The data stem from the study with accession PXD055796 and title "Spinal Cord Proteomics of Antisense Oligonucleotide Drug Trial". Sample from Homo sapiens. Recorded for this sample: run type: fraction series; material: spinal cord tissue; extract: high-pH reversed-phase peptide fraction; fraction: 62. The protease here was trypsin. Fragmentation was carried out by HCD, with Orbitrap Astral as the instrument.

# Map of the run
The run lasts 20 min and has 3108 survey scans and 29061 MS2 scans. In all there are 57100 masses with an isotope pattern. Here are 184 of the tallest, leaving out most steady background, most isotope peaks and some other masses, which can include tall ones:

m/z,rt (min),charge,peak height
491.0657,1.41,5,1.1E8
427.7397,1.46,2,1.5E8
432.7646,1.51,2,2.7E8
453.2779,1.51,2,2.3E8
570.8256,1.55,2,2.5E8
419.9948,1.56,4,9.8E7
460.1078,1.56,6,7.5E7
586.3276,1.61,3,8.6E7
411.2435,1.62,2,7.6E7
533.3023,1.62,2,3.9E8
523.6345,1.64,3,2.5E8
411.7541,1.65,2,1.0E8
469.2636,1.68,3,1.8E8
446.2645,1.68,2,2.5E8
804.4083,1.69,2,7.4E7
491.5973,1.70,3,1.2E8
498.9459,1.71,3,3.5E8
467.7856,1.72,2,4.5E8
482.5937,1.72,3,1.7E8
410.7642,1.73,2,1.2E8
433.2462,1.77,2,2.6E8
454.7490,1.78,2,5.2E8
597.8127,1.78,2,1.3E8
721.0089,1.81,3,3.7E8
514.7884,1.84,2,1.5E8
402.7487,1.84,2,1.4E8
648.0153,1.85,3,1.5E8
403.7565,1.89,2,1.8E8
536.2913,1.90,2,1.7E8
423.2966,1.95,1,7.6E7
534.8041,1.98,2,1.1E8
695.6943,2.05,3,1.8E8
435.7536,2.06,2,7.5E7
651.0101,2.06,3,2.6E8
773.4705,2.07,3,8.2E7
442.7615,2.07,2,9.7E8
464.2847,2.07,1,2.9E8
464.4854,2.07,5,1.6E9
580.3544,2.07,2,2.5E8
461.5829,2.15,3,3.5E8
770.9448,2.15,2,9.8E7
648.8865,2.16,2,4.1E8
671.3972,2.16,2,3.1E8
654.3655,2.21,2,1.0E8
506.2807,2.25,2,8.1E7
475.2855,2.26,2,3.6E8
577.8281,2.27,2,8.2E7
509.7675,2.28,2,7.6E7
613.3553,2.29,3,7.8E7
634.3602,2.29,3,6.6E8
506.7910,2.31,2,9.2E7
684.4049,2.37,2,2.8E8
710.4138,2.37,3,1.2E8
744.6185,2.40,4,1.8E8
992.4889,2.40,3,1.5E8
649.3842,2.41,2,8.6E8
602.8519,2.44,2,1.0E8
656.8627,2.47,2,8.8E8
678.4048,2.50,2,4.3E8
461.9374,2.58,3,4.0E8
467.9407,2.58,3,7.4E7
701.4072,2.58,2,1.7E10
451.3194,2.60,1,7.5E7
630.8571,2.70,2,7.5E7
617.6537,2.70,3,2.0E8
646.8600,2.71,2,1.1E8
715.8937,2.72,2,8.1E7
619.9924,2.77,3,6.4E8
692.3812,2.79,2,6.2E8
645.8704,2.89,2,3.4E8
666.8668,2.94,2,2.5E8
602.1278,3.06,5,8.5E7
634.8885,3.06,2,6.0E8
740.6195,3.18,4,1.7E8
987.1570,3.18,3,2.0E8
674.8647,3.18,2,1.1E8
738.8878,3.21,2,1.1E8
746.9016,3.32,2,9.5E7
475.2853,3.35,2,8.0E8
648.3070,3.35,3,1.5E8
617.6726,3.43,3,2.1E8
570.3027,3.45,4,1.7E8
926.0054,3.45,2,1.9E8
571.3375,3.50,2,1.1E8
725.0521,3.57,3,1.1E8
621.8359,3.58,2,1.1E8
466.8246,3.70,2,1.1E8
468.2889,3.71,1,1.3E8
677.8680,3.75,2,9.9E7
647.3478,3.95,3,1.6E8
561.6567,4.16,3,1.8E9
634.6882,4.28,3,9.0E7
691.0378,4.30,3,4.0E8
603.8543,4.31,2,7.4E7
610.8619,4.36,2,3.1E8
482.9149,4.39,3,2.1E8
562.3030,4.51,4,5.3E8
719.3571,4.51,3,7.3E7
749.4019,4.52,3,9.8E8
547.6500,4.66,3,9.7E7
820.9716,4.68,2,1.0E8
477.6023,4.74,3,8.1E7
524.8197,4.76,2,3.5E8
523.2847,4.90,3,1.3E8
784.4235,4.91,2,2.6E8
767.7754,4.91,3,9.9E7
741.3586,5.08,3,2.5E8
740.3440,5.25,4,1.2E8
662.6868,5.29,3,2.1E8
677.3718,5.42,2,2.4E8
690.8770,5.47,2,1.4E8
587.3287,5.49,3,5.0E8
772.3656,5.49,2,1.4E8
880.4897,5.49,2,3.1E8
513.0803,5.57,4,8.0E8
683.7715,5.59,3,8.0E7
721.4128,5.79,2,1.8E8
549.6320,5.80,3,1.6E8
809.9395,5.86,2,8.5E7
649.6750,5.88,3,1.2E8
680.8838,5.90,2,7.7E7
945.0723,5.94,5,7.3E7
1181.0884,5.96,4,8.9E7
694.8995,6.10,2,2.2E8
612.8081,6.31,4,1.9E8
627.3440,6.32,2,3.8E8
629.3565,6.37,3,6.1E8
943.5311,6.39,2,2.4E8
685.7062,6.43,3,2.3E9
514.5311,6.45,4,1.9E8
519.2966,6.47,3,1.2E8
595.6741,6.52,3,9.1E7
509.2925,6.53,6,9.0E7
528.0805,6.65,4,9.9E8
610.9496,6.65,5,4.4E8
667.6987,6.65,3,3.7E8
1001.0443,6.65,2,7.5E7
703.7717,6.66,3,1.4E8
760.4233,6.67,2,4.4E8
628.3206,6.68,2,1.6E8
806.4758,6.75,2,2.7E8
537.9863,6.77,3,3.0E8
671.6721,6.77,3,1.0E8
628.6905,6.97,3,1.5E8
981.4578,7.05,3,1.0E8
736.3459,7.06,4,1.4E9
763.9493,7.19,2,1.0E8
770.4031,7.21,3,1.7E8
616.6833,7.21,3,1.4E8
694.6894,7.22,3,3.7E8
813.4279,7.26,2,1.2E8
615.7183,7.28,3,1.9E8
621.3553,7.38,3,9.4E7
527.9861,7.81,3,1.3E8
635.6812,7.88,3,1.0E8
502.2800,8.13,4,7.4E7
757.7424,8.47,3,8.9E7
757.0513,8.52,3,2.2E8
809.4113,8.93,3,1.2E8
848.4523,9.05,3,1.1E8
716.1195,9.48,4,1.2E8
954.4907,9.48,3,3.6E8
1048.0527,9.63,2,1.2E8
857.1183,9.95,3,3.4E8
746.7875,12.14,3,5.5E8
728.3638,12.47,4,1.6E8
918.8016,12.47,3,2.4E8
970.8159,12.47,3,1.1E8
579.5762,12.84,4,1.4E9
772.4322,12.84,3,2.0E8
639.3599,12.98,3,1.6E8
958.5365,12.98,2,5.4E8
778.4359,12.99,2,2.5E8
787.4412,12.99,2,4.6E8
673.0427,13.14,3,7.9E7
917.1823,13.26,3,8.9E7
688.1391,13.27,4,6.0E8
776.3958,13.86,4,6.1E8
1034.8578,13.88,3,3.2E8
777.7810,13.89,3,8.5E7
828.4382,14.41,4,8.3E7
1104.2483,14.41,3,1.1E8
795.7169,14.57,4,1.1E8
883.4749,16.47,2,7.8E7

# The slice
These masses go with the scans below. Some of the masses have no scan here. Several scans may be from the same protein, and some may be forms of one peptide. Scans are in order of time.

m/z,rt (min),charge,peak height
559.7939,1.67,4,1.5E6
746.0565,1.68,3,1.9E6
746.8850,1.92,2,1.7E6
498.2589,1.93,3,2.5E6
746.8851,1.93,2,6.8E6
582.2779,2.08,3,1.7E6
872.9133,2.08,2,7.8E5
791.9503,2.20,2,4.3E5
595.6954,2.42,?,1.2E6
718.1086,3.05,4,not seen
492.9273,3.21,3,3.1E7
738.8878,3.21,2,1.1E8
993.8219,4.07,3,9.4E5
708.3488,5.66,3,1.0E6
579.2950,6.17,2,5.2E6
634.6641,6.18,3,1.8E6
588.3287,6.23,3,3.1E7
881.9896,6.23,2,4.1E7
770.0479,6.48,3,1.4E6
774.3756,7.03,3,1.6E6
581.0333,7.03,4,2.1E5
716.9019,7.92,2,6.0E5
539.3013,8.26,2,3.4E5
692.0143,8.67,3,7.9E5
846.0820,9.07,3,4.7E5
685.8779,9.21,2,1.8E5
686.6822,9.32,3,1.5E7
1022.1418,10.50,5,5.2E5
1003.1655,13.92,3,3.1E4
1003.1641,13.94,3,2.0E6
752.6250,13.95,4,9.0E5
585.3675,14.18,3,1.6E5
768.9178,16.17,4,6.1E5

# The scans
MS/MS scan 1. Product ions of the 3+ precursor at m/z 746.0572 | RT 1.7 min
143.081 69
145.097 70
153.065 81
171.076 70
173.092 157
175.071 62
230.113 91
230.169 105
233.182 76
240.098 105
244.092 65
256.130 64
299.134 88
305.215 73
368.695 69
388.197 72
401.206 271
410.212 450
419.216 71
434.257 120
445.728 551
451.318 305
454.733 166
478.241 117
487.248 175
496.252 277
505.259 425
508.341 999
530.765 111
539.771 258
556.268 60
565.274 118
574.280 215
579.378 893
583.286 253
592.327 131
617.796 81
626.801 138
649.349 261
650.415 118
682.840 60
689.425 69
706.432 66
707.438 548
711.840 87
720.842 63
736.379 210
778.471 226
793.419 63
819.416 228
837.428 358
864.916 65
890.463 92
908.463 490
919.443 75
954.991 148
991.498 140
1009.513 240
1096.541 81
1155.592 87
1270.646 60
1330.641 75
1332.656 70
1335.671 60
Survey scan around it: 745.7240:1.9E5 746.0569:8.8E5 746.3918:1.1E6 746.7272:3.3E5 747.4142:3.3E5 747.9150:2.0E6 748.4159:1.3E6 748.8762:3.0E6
Assignments: y1 451.318 | y2 508.341 | y3 579.378 | y4 650.415 | y5 707.438 | y6 778.471 | b1 434.257 | b3 592.327 | b4 649.349 | b5 736.379 | b6 837.428 | b7 908.463 | b8 1009.513 | b9 1096.541 | b6-H2O 819.416 | b8-H2O 991.498 | AA internal 143.081 | TA-CO internal 145.097 | TA internal 173.092 | SS internal 175.071 | TAG internal 230.113 | whole tag 305.215
Matches:
- [TMTpro]-EGTGSTATSSSSTAGAAGK[TMTpro], 99%
Protein: Eukaryotic translation initiation factor 3 subunit H (EIF3H, O15372)

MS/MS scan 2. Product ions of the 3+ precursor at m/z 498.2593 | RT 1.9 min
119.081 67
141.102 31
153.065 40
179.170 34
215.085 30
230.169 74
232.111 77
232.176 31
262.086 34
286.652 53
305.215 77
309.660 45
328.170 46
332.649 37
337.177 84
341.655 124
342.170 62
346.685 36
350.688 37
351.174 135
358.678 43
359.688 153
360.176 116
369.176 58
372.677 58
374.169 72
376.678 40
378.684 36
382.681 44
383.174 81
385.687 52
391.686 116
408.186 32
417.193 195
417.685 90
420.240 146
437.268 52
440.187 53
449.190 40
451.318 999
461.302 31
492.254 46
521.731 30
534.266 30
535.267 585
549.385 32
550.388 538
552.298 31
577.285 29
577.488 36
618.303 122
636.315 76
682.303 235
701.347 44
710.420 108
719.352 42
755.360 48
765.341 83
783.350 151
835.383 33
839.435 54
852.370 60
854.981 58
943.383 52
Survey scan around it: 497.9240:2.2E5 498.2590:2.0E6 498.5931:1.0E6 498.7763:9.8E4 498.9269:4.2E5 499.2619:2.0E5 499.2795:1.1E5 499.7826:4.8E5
Assignments: y1 451.318 | y2 550.388 | y3 710.420 | b1 420.240 | b2 535.267 | b3 682.303 | b4 783.350 | b5 943.383 | b3-CH4SO 618.303 | b4-CH4SO 719.352 | b4-H2O 765.341 | a4 755.360 | parent-H2O+++ 492.254 | TC[Carbamidomethyl] internal 262.086 | whole tag 305.215
Matches:
- [TMTpro]-DDM[Oxidation]TC[Carbamidomethyl]VK[TMTpro], 99%
Protein: 4-trimethylaminobutyraldehyde dehydrogenase (ALDH9A1, P49189)

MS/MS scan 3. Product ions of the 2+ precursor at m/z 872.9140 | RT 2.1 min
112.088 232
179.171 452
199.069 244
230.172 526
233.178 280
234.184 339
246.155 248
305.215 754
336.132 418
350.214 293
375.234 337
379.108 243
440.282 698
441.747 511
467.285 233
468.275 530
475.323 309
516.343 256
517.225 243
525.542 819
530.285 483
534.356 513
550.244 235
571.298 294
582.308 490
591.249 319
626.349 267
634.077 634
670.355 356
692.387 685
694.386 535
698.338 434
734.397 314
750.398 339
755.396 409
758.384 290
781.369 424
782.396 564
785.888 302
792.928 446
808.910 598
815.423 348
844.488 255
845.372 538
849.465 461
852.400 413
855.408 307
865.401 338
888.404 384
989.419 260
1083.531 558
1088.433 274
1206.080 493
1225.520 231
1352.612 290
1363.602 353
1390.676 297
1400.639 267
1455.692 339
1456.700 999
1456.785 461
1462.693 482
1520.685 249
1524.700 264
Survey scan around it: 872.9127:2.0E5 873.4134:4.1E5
Assignments: y3 758.384 | b1 468.275 | b3 698.338 | b4 845.372 | y2-CH4SO 534.356 | y3-CH4SO 694.386 | b4-CH4SO 781.369 | b5-CH4SO 852.400 | a1 440.282 | whole tag 305.215
Matches:
- [TMTpro]-YDDM[Oxidation]AAC[Carbamidomethyl]M[Oxidation]K[TMTpro], 90%
Protein: 14-3-3 protein zeta/delta (YWHAZ, P63104)

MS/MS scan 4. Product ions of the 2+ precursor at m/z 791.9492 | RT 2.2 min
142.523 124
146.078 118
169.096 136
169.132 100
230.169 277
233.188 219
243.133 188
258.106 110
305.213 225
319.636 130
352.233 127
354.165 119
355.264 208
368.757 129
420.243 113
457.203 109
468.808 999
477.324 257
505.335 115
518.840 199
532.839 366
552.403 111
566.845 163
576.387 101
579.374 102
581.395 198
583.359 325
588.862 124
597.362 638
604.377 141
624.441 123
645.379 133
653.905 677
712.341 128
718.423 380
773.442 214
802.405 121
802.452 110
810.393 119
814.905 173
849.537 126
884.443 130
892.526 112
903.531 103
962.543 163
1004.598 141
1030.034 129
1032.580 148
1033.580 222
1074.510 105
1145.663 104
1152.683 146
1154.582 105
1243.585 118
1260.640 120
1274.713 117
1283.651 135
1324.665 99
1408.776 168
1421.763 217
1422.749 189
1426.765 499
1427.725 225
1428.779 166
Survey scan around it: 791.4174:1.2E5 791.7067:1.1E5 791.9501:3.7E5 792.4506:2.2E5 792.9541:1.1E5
Assignments: none
Matches: no confident match

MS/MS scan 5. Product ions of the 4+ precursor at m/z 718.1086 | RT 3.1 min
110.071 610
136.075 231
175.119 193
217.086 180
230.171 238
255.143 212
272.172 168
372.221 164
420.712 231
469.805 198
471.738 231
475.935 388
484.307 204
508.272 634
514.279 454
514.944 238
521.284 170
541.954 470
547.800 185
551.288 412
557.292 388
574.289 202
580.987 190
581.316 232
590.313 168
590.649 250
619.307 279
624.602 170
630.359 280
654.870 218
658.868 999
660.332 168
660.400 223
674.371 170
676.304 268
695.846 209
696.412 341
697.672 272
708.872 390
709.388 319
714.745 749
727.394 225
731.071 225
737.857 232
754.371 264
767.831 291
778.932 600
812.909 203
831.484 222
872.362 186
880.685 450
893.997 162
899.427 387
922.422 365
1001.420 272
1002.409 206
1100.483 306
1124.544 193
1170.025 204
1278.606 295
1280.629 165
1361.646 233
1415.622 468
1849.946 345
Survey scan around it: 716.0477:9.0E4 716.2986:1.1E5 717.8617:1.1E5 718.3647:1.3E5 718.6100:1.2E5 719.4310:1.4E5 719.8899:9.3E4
Assignments: y1 175.119 | y2 272.172 | y6 872.362 | y7 1001.420 | y8 1100.483 | y11 1415.622 | b3++ 484.307 | b5++ 630.359 | b6++ 658.868 | b7++ 727.394 | b8+++ 514.279 | b9+++ 557.292 | b10+++ 590.313 | y2-NH3 255.143 | y12-H2O++ 767.831 | imm H 110.071 | imm Y 136.075 | b10+++ iso1 590.649
Matches:
- [TMTpro]-TK[TMTpro]EEYGHSEVVEYYC[Carbamidomethyl]NPR via the M+1 peak, 99%
Protein: Complement factor H (CFH, P08603)

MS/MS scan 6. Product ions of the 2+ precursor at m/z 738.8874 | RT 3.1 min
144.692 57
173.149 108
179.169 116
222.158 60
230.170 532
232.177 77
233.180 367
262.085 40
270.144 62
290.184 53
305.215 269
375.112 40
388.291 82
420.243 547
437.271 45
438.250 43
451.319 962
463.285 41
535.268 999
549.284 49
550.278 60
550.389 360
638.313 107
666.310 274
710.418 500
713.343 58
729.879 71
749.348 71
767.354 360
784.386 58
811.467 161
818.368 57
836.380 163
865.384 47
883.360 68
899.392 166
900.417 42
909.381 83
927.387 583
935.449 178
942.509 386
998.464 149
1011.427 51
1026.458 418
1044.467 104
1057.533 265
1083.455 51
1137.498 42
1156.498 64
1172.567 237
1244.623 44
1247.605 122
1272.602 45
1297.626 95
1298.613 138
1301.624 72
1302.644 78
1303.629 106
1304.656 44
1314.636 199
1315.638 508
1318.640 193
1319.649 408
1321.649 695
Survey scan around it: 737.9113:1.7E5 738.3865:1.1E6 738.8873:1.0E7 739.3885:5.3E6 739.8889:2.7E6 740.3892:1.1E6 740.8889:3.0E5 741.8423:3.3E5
Against scan 2, the neutral mass is about 16.00 Da lighter. Recurring here: that scan's b1, b2, y1, y2 and y3. Moved by the same mass: scan 2's b3 to 666.310, b4 to 767.354, b5 to 927.387.
Assignments: y1 451.319 | y2 550.389 | y3 710.418 | y4 811.467 | y5 942.509 | y6 1057.533 | b1 420.243 | b2 535.268 | b3 666.310 | b4 767.354 | b5 927.387 | b6 1026.458 | b4-H2O 749.348 | b5-H2O 909.381 | a3 638.313 | a5 899.392 | a6 998.464 | parent-H2O++ 729.879 | TC[Carbamidomethyl] internal 262.085 | whole tag 305.215
Matches:
- [TMTpro]-DDMTC[Carbamidomethyl]VK[TMTpro], 99%
Protein: 4-trimethylaminobutyraldehyde dehydrogenase (ALDH9A1, P49189)

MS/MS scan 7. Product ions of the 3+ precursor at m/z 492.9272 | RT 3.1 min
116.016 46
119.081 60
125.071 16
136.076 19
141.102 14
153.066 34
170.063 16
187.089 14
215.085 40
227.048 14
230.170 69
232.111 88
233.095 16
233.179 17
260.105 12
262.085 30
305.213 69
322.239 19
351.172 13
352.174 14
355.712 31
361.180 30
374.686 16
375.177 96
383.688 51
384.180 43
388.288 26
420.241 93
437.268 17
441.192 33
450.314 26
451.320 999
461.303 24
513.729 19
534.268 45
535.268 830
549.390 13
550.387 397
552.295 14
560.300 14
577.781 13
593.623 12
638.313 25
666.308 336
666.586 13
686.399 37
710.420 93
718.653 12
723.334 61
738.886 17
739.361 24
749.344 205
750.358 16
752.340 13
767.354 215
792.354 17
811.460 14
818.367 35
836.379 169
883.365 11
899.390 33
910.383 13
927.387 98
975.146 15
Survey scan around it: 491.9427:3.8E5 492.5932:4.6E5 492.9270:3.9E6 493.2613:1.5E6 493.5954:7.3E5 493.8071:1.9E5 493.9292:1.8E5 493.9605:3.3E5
Same neutral mass as scan 6, at another charge and at about the same time. The peaks in common include that scan's b2, b3, b4, b5, y1, y2, y3 and y4.
Assignments: y1 451.320 | y2 550.387 | y3 710.420 | y3++ 355.712 | y4 811.460 | b1 420.241 | b2 535.268 | b3 666.308 | b4 767.354 | b5 927.387 | b4-H2O 749.344 | a3 638.313 | a4 739.361 | a5 899.390 | parent++ 738.886 | MT-H2O internal 215.085 | C[Carbamidomethyl]V-CO internal 232.111 | MT internal 233.095 | C[Carbamidomethyl]V internal 260.105 | TC[Carbamidomethyl] internal 262.085 | whole tag 305.213
Matches:
- [TMTpro]-DDMTC[Carbamidomethyl]VK[TMTpro], 99%
Protein: 4-trimethylaminobutyraldehyde dehydrogenase (ALDH9A1, P49189)

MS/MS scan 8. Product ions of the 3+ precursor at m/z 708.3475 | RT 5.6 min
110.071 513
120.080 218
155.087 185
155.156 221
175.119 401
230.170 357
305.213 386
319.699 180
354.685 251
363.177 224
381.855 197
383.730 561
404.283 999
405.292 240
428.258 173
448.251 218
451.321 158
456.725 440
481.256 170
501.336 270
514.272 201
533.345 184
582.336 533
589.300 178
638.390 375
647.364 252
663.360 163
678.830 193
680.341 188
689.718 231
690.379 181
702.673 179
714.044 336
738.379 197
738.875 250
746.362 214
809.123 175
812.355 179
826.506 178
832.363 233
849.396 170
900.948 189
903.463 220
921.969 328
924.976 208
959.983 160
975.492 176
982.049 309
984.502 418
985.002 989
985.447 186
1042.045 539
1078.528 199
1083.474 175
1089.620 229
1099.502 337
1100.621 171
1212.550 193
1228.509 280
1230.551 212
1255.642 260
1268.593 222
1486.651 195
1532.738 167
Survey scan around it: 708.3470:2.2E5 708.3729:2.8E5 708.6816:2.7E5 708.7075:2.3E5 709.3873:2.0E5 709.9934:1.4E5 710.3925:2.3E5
Assignments: y1 175.119 | y4 582.336 | y8 985.447 | y9 1099.502 | b1 404.283 | b2 501.336 | b3 638.390 | b3++ 319.699 | b4++ 383.730 | b5++ 448.251 | y5-NH3 680.341 | b8-H2O++ 589.300 | parent-NH3+++ 702.673 | PHQ internal 363.177 | imm H 110.071 | imm F 120.080 | whole tag 305.213
Matches:
- [TMTpro]-VPHQEENGC[Carbamidomethyl]ADFFIR, 99%
Protein: Sprouty-related, EVH1 domain-containing protein 1 (SPRED1, Q7Z699)

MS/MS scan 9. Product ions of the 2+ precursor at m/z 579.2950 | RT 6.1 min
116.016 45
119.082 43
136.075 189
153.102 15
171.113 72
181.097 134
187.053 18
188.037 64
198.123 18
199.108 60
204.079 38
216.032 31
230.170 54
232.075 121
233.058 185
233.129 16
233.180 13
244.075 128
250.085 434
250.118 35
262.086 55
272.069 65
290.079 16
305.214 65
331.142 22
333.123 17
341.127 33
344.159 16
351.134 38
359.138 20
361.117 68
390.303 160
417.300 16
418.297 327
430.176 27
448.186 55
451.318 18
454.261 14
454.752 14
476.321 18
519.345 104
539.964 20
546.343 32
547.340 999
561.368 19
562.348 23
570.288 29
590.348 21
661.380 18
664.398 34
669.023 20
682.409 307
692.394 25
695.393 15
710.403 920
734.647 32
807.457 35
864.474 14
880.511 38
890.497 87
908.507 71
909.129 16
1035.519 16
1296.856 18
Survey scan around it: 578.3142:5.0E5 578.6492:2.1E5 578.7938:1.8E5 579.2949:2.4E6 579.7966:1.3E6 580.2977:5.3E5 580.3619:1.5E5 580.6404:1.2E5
Assignments: y2 250.085 | y3 351.134 | y4 448.186 | b1 418.297 | b2 547.340 | b3 710.403 | b4 807.457 | b5 908.507 | y2-H2O 232.075 | y3-H2O 333.123 | y4-H2O 430.176 | b3-H2O 692.394 | b5-H2O 890.497 | a1 390.303 | a2 519.345 | a3 682.409 | a5 880.511 | parent-H2O++ 570.288 | PT-CO internal 171.113 | PT-H2O internal 181.097 | PT internal 199.108 | TC[Carbamidomethyl]-H2O internal 244.075 | TC[Carbamidomethyl] internal 262.086 | PTC[Carbamidomethyl]-H2O internal 341.127 | PTC[Carbamidomethyl] internal 359.138 | imm Y 136.075 | whole tag 305.214
Matches:
- [TMTpro]-LEYPTC[Carbamidomethyl]A, 95%
Protein: Complement factor H (CFH, P08603) (or a close relative)

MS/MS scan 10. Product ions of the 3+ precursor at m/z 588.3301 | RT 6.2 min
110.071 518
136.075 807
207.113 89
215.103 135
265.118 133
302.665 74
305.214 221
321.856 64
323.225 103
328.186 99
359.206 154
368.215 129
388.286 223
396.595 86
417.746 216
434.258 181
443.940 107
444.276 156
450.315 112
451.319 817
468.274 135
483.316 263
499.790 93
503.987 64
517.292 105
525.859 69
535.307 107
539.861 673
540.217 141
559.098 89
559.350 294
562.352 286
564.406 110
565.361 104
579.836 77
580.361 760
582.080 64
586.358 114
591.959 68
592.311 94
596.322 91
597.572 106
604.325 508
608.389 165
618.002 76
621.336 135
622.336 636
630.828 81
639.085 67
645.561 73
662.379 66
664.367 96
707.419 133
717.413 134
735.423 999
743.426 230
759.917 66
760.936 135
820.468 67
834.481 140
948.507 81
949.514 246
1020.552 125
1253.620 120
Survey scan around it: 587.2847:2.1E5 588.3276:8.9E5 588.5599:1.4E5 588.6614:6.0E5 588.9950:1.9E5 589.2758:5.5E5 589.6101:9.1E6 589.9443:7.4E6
Assignments: y1 451.319 | y2 580.361 | y3 743.426 | b1 434.258 | b2 535.307 | b3 622.336 | b4 735.423 | b5 834.481 | b6 949.514 | b7 1020.552 | y2-H2O 562.352 | b2-H2O 517.292 | b3-H2O 604.325 | b4-H2O 717.413 | VD internal 215.103 | LVD internal 328.186 | imm Y 136.075 | whole tag 305.214
Matches:
- [TMTpro]-ETSLVDAYEK[TMTpro], 99%
Protein: Dihydropyrimidinase-related protein 5 (DPYSL5, Q9BPU6)

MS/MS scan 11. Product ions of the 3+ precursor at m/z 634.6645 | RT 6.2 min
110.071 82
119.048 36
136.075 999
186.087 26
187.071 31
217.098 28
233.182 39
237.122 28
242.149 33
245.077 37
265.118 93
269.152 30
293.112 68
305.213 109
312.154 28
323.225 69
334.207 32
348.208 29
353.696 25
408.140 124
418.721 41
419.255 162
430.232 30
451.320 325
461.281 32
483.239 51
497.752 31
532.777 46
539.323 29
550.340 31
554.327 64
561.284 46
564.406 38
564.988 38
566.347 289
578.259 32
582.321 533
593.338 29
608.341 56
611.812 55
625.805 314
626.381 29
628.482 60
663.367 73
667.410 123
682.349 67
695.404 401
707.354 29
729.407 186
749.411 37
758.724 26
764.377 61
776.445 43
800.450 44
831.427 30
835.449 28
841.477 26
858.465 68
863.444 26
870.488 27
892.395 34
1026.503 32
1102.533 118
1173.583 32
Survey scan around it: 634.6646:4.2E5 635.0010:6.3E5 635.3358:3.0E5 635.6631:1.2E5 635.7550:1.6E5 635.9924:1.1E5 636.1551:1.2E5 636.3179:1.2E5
Assignments: y1 451.320 | y2 566.347 | y3 729.407 | y4 800.450 | b1 419.255 | b2 582.321 | b3 695.404 | b4 858.465 | b6 1102.533 | b7 1173.583 | y6-H2O 1026.503 | a2 554.327 | a3 667.410 | DA internal 187.071 | ED internal 245.077 | YE-CO internal 265.118 | YE internal 293.112 | YED internal 408.140 | imm Y 136.075 | whole tag 305.213
Matches:
- [TMTpro]-NYIYEDAYDK[TMTpro], 99%
Protein: Ubiquitin-protein ligase E3C (UBE3C, Q15386)

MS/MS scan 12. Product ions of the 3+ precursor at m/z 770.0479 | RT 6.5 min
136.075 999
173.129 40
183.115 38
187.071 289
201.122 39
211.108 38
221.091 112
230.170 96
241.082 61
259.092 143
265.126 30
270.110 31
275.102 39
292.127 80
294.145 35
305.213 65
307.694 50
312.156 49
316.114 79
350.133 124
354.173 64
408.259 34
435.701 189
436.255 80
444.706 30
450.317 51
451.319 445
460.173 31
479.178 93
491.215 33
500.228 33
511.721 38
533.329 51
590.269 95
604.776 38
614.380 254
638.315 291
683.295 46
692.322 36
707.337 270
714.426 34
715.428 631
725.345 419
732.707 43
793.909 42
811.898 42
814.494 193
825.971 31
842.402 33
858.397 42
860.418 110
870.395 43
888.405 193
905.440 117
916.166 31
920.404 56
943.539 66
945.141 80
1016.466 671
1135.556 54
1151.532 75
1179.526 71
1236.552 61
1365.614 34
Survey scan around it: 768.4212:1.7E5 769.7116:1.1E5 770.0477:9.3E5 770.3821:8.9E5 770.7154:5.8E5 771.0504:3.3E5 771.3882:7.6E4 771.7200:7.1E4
Assignments: y1 451.319 | y2 614.380 | y2++ 307.694 | y3 715.428 | y4 814.494 | y5 943.539 | b1 436.255 | b3 638.315 | b4 725.345 | b5 888.405 | b6 1016.466 | b7 1179.526 | b8 1236.552 | b4-H2O 707.337 | b5-H2O 870.395 | a1 408.259 | a5 860.418 | a7 1151.532 | VT-CO internal 173.129 | GE internal 187.071 | VT internal 201.122 | YG internal 221.091 | EE-H2O internal 241.082 | EE internal 259.092 | YQ internal 292.127 | GEE internal 316.114 | YGE internal 350.133 | YGEE internal 479.178 | imm Y 136.075 | whole tag 305.213
Matches:
- [TMTpro]-MSDSYQYGEEVTYK[TMTpro], 99%
Protein: Complement factor H (CFH, P08603)

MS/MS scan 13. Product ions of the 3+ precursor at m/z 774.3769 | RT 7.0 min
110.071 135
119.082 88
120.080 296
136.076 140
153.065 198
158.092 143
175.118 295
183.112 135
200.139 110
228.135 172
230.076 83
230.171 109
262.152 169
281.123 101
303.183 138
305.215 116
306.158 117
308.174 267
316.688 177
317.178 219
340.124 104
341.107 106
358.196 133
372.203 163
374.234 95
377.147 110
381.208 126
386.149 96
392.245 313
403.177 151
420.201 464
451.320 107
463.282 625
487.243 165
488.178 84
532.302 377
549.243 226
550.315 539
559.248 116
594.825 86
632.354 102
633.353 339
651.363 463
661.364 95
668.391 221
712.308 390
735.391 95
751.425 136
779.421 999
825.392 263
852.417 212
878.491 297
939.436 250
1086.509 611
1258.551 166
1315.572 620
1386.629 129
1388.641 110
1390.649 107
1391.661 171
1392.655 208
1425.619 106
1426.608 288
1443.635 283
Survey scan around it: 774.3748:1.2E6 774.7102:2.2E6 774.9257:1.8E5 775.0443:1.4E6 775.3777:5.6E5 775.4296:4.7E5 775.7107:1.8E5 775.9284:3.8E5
Assignments: y1 175.118 | y2 306.158 | y3 420.201 | y4 549.243 | y5 712.308 | y6 825.392 | y7 939.436 | y8 1086.509 | y10 1258.551 | y11 1315.572 | y12 1443.635 | b1 392.245 | b2 463.282 | b3 550.315 | b4 651.363 | b5 779.421 | b6 878.491 | y1-NH3 158.092 | y3-NH3 403.177 | y12-H2O 1425.619 | y12-NH3 1426.608 | b3-H2O 532.302 | b4-H2O 633.353 | a5 751.425 | QV-CO internal 200.139 | QV internal 228.135 | GGD internal 230.076 | DFN internal 377.147 | imm F 120.080 | imm Y 136.076 | whole tag 305.215
Matches:
- [TMTpro]-SASTQVQGGDFNLYENMR, 99%
Protein: Dihydropyrimidinase-related protein 5 (DPYSL5, Q9BPU6)

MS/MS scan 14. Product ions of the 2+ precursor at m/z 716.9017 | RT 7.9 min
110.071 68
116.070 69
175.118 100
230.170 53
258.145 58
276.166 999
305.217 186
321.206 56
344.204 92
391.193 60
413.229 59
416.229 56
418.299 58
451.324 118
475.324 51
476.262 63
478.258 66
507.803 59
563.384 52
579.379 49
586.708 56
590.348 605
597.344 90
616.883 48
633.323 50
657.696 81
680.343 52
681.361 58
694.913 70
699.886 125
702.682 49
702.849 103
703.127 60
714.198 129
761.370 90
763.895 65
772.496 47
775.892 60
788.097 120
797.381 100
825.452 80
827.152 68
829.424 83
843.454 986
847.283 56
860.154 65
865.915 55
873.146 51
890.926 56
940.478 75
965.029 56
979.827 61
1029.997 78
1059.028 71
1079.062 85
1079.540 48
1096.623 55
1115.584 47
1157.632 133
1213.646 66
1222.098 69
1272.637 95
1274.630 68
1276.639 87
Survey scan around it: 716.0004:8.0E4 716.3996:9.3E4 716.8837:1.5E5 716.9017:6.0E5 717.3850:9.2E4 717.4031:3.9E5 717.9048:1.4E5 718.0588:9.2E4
Assignments: y1 175.118 | y2 276.166 | y3 391.193 | y5 633.323 | y7 843.454 | b1 418.299 | b2 475.324 | b3 590.348 | b8 1157.632 | y7-H2O 825.452 | y7-H2O++ 413.229 | y8-H2O 940.478
Matches:
- [TMTpro]-IGDPLLEDTR, 99%
Protein: 4-trimethylaminobutyraldehyde dehydrogenase (ALDH9A1, P49189)

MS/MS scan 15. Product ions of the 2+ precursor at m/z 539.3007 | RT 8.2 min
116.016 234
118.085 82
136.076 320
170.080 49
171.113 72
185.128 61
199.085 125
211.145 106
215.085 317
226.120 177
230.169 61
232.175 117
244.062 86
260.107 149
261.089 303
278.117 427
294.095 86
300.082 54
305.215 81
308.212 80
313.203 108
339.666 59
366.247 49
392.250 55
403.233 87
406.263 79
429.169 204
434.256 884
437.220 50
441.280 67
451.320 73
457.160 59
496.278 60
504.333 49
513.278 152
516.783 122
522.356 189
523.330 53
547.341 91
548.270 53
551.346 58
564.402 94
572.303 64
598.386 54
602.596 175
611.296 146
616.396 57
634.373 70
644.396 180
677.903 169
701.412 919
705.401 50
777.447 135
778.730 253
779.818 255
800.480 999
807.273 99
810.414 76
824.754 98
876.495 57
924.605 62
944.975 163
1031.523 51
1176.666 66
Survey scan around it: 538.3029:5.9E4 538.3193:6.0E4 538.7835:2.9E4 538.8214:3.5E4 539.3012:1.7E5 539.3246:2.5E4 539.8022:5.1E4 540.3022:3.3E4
Assignments: y1 118.085 | y2 278.117 | b1 434.256 | b3 644.396 | b4 701.412 | b5 800.480 | y2-H2O 260.107 | a1 406.263 | a3 616.396 | whole tag 305.215
Matches:
- [TMTpro]-EPLGVC[Carbamidomethyl]V, 95%
Protein: 4-trimethylaminobutyraldehyde dehydrogenase (ALDH9A1, P49189)

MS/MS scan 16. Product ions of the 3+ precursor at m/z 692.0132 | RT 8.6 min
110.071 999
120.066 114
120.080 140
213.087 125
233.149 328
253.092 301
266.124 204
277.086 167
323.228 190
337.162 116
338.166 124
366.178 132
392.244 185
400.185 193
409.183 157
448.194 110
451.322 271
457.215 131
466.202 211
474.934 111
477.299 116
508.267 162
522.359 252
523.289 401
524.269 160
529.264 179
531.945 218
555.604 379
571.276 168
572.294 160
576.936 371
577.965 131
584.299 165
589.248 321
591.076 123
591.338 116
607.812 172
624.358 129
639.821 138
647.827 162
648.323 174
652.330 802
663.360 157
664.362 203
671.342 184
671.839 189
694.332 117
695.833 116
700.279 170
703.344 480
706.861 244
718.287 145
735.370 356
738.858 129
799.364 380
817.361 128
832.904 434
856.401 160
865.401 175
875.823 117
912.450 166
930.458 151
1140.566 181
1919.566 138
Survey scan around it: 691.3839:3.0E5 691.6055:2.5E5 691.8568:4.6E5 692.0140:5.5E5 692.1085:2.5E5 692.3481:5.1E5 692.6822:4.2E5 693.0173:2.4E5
Assignments: y1 120.066 | y2 233.149 | b1 392.244 | b2 523.289 | b3 652.330 | b4 799.364 | b5 912.450 | b7 1140.566 | b9++ 703.344 | b10++ 738.858 | b4-CH4SO 735.370 | b9-H2O++ 694.332 | HQA internal 337.162 | VEH internal 366.178 | EHQA internal 466.202 | imm H 110.071
Matches:
- [TMTpro]-SMEM[Oxidation]LVEHQAHDILT, 99%
Protein: 26S proteasome non-ATPase regulatory subunit 13 (PSMD13, Q9UNM6)

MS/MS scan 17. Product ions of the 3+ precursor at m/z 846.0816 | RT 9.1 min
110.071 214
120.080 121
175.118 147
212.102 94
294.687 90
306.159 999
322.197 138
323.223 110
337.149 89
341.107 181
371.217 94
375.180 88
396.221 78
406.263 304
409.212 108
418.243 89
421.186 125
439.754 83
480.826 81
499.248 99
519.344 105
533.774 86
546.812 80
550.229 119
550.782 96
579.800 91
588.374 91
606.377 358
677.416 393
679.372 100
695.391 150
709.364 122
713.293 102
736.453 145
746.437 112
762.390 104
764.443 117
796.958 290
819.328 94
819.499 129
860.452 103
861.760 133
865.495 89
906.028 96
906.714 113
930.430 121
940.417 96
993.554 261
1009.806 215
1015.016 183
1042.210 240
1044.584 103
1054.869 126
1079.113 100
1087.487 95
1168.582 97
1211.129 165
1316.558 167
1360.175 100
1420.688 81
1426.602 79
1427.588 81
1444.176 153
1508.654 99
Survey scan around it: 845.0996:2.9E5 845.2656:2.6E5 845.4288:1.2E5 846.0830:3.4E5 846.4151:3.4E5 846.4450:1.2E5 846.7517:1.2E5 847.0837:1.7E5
Assignments: y1 175.118 | y2 306.159 | y3 421.186 | y4 550.229 | y5 713.293 | y7 940.417 | y8 1087.487 | y11 1316.558 | b1 406.263 | b2 519.344 | b3 606.377 | b4 677.416 | b5 764.443 | b6 865.495 | b7 993.554 | y12-H2O 1426.602 | y12-NH3 1427.588 | b3-H2O 588.374 | b5-H2O 746.437 | a5 736.453 | imm F 120.080
Matches:
- [TMTpro]-TISASTQVQGGDFNLYEN[Deamidated]MR, 99%
Protein: Dihydropyrimidinase-related protein 5 (DPYSL5, Q9BPU6)

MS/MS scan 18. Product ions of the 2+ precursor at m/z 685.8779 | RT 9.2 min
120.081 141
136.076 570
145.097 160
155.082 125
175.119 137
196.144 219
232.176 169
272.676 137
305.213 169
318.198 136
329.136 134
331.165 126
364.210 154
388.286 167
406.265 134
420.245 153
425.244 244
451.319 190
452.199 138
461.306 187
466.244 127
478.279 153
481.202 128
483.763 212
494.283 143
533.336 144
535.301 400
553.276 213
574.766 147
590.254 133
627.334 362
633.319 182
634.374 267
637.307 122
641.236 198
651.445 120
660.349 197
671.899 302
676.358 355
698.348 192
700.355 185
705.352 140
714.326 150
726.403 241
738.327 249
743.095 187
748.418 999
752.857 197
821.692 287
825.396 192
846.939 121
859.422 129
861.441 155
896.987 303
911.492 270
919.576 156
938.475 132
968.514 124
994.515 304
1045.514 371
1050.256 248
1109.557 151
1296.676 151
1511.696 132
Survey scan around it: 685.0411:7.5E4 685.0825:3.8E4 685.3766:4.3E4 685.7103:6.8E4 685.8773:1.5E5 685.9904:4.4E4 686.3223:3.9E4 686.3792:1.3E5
Assignments: b1 406.265 | b2 535.301 | b3 634.374 | b4 748.418 | b5 911.492 | b6-H2O 994.515 | imm Y 136.076 | whole tag 305.213
Matches:
- [TMTpro]-TEVNYTQLV, 95%
Protein: Phospholipid hydroperoxide glutathione peroxidase GPX4 (GPX4, P36969)

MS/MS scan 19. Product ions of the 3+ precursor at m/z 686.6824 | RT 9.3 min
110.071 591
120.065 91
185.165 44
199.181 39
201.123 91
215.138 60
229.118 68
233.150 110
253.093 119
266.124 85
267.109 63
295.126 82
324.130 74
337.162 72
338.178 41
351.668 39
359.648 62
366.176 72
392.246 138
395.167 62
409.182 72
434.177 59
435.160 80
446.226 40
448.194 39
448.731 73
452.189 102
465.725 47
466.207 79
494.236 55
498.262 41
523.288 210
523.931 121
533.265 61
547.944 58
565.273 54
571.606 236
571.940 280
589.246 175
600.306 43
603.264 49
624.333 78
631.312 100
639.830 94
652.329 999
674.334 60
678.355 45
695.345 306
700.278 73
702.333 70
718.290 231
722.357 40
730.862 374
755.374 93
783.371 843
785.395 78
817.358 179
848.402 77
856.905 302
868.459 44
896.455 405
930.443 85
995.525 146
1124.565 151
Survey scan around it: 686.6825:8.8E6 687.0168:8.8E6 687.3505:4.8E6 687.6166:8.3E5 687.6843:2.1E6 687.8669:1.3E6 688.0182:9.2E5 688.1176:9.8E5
Against scan 16, the neutral mass is about 15.99 Da lighter. The peaks in common include that scan's b1, b2, b3, y1 and y2. Shifted by that mass, divided by the ion's charge: scan 16's b4 to 783.371, b5 to 896.455, b7 to 1124.565, b9++ to 695.345, b10++ to 730.862.
Assignments: y1 120.065 | y2 233.150 | b1 392.246 | b2 523.288 | b3 652.329 | b4 783.371 | b5 896.455 | b6 995.525 | b7 1124.565 | b8++ 631.312 | b9++ 695.345 | b10++ 730.862 | b12++ 856.905 | y2-H2O 215.138 | b10-NH3++ 722.357 | b12-NH3++ 848.402 | a3 624.333 | a4 755.374 | a5 868.459 | VE-CO internal 201.123 | VE internal 229.118 | HD internal 253.093 | HQ internal 266.124 | EH internal 267.109 | AHD internal 324.130 | HQA internal 337.162 | VEH internal 366.176 | EHQ internal 395.167 | QAHD internal 452.189 | EHQA internal 466.207 | VEHQ internal 494.236 | imm H 110.071
Matches:
- [TMTpro]-SMEMLVEHQAHDILT, 99%
Protein: 26S proteasome non-ATPase regulatory subunit 13 (PSMD13, Q9UNM6)

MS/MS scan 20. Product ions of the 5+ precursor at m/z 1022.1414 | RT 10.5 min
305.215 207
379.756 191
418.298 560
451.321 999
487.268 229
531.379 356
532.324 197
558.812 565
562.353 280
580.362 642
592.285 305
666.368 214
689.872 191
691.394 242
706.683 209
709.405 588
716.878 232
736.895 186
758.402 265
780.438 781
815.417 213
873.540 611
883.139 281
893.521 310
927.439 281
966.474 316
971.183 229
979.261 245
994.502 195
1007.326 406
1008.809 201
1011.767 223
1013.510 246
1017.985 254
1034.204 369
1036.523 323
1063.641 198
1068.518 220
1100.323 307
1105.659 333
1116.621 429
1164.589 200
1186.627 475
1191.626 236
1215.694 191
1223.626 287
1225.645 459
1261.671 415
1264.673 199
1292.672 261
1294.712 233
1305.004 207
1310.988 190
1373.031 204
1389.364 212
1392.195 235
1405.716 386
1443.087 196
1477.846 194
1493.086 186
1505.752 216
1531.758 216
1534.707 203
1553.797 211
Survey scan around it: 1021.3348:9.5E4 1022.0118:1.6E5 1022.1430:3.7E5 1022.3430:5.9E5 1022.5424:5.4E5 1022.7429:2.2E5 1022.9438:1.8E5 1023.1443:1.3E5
Assignments: none
Matches: not identified

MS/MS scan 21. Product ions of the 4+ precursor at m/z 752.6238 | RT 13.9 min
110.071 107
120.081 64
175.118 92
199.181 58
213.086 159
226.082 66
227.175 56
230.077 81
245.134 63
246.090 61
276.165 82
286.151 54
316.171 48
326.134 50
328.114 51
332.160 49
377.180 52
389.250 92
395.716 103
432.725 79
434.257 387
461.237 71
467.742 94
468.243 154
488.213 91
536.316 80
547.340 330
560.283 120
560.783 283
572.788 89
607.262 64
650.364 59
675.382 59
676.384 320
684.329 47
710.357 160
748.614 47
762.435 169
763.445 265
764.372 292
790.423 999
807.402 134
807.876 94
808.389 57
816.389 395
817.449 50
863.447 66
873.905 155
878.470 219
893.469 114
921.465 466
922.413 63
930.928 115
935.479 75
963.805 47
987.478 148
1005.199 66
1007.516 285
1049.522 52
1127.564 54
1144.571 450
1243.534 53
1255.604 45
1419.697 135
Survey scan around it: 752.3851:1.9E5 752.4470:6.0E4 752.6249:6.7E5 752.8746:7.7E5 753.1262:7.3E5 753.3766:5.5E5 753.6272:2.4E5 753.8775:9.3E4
Assignments: y1 175.118 | y2 276.165 | y3 389.250 | y4 536.316 | y5 650.364 | y6 763.445 | y7 878.470 | y8 1007.516 | y9 1144.571 | y9++ 572.788 | y11 1419.697 | y11++ 710.357 | y13++ 816.389 | y14++ 873.905 | y15++ 930.928 | y16++ 987.478 | b1 434.257 | b2 547.340 | b3 676.384 | b4 790.423 | b5 921.465 | y10-NH3 1255.604 | y13-NH3++ 807.876 | y15-NH3++ 922.413 | a4 762.435 | a5 893.469 | IL-CO internal 199.181 | DP internal 213.086 | IL internal 227.175 | ND internal 230.077 | MI internal 245.134 | NM internal 246.090 | DPD internal 328.114 | IENM internal 488.213 | imm H 110.071 | imm F 120.081
Matches:
- [TMTpro]-EIENMILNDPDFQHEDLNFLTR, 99%
Protein: Peroxisomal acyl-coenzyme A oxidase 1 (ACOX1, Q15067)

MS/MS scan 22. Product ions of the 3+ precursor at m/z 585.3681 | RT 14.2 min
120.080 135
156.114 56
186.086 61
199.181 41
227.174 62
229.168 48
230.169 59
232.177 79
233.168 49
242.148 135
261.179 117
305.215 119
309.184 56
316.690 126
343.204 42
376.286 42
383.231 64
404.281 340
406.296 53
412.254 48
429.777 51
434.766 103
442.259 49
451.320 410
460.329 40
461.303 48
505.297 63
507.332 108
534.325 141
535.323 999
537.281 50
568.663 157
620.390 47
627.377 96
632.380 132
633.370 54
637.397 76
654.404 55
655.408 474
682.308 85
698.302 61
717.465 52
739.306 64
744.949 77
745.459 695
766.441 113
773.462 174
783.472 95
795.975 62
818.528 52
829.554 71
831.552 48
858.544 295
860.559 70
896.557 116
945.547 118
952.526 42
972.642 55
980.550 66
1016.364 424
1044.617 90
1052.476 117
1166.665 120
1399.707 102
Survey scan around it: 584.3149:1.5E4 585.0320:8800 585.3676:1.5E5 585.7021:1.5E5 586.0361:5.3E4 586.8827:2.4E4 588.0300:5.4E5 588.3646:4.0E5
Assignments: y1 451.320 | y3 655.408 | y4 783.472 | y5 896.557 | b1 404.281 | b2 535.323 | b3 632.380 | b4 745.459 | b5 858.544 | y3-H2O 637.397 | y4-NH3 766.441 | a1 376.286 | a2 507.332 | a4 717.465 | QG internal 186.086 | LI-CO internal 199.181 | LI internal 227.174 | IQ internal 242.148 | IIQG internal 412.254 | imm F 120.080 | whole tag 305.215
Matches:
- [TMTpro]-VMPLIIQGFK[TMTpro], 99%
Protein: Selenide, water dikinase 1 (SEPHS1, P49903)

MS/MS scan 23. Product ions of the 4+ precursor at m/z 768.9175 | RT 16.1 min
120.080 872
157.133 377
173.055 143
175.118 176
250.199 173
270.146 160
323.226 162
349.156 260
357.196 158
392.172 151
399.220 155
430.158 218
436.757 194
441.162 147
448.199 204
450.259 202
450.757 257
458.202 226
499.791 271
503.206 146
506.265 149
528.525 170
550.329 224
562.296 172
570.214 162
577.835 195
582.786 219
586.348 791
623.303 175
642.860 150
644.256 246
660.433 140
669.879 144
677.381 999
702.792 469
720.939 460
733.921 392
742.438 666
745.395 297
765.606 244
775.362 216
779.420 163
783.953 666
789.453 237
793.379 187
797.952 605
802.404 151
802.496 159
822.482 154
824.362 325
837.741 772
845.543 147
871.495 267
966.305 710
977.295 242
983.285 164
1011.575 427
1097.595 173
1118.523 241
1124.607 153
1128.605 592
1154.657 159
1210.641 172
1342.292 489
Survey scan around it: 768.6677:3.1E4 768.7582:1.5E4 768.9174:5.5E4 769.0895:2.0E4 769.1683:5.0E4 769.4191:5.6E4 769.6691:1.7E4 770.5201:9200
Assignments: y1 175.118 | y3 392.172 | y11 1118.523 | b5++ 450.259 | b6++ 499.791 | b8 1154.657 | b8++ 577.835 | b10++ 677.381 | b11++ 733.921 | b12++ 797.952 | b13++ 871.495 | y5-NH3 503.206 | b12-NH3++ 789.453 | TPA internal 270.146 | imm F 120.080 | b5++ iso1 450.757
Matches:
- [TMTpro]-VVVC[Carbamidomethyl]HVVGQAIQFLVSETPALGAGC[Carbamidomethyl]R via the M+1 peak, 90%
Protein: C2 domain-containing protein 2 (C2CD2, Q9Y426)

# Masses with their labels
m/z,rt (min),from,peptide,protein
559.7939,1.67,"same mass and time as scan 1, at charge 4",[TMTpro]-EGTGSTATSSSSTAGAAGK[TMTpro],EIF3H
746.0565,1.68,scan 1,[TMTpro]-EGTGSTATSSSSTAGAAGK[TMTpro],EIF3H
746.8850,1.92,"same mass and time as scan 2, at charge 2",[TMTpro]-DDM[Oxidation]TC[Carbamidomethyl]VK[TMTpro],ALDH9A1
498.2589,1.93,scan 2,[TMTpro]-DDM[Oxidation]TC[Carbamidomethyl]VK[TMTpro],ALDH9A1
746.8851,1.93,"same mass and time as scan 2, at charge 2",[TMTpro]-DDM[Oxidation]TC[Carbamidomethyl]VK[TMTpro],ALDH9A1
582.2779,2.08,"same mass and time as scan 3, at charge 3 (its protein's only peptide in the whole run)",[TMTpro]-YDDM[Oxidation]AAC[Carbamidomethyl]M[Oxidation]K[TMTpro],YWHAZ (rests on one peptide)
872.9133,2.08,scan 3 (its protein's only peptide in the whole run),[TMTpro]-YDDM[Oxidation]AAC[Carbamidomethyl]M[Oxidation]K[TMTpro],YWHAZ (rests on one peptide)
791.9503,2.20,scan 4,unknown,-
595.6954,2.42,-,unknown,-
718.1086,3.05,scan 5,[TMTpro]-TK[TMTpro]EEYGHSEVVEYYC[Carbamidomethyl]NPR via the M+1 peak,CFH
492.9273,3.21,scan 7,[TMTpro]-DDMTC[Carbamidomethyl]VK[TMTpro],ALDH9A1
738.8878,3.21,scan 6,[TMTpro]-DDMTC[Carbamidomethyl]VK[TMTpro],ALDH9A1
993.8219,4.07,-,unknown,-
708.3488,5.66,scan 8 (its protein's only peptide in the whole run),[TMTpro]-VPHQEENGC[Carbamidomethyl]ADFFIR,SPRED1 (rests on one peptide)
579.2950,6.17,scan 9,[TMTpro]-LEYPTC[Carbamidomethyl]A,CFH (or a close relative)
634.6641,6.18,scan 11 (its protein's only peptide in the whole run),[TMTpro]-NYIYEDAYDK[TMTpro],UBE3C (rests on one peptide)
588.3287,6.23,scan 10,[TMTpro]-ETSLVDAYEK[TMTpro],DPYSL5
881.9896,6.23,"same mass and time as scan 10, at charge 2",[TMTpro]-ETSLVDAYEK[TMTpro],DPYSL5
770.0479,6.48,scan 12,[TMTpro]-MSDSYQYGEEVTYK[TMTpro],CFH
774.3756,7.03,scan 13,[TMTpro]-SASTQVQGGDFNLYENMR,DPYSL5
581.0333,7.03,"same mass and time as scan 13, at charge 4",[TMTpro]-SASTQVQGGDFNLYENMR,DPYSL5
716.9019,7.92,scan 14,[TMTpro]-IGDPLLEDTR,ALDH9A1
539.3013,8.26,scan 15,[TMTpro]-EPLGVC[Carbamidomethyl]V,ALDH9A1
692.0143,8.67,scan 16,[TMTpro]-SMEM[Oxidation]LVEHQAHDILT,PSMD13
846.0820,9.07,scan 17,[TMTpro]-TISASTQVQGGDFNLYEN[Deamidated]MR,DPYSL5
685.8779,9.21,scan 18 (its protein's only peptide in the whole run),[TMTpro]-TEVNYTQLV,GPX4 (rests on one peptide)
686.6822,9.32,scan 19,[TMTpro]-SMEMLVEHQAHDILT,PSMD13
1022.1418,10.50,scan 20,unknown,-
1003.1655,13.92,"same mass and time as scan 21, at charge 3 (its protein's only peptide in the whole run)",[TMTpro]-EIENMILNDPDFQHEDLNFLTR,ACOX1 (rests on one peptide)
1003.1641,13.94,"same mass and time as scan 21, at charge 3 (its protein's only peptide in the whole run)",[TMTpro]-EIENMILNDPDFQHEDLNFLTR,ACOX1 (rests on one peptide)
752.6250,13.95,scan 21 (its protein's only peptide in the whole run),[TMTpro]-EIENMILNDPDFQHEDLNFLTR,ACOX1 (rests on one peptide)
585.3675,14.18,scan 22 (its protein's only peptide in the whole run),[TMTpro]-VMPLIIQGFK[TMTpro],SEPHS1 (rests on one peptide)
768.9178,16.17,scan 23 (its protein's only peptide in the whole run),[TMTpro]-VVVC[Carbamidomethyl]HVVGQAIQFLVSETPALGAGC[Carbamidomethyl]R via the M+1 peak,C2CD2 (rests on one peptide)

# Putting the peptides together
- Scans 2, 6, 7, 14 and 15: 3 peptides of 4-trimethylaminobutyraldehyde dehydrogenase (ALDH9A1, P49189). These scans cover residues 145-151, 317-326 and 383-389 of its 494 residues.
- Scans 5, 9 and 12: 3 peptides of Complement factor H (CFH, P08603). These scans cover residues 645-662, 945-958 and 1223-1229 of its 1231 residues. 1 of the peptides could also come from a close relative.
- Scans 10, 13 and 17: 3 peptides of Dihydropyrimidinase-related protein 5 (DPYSL5, Q9BPU6). These scans cover residues 106-115 and 412-431 of its 564 residues.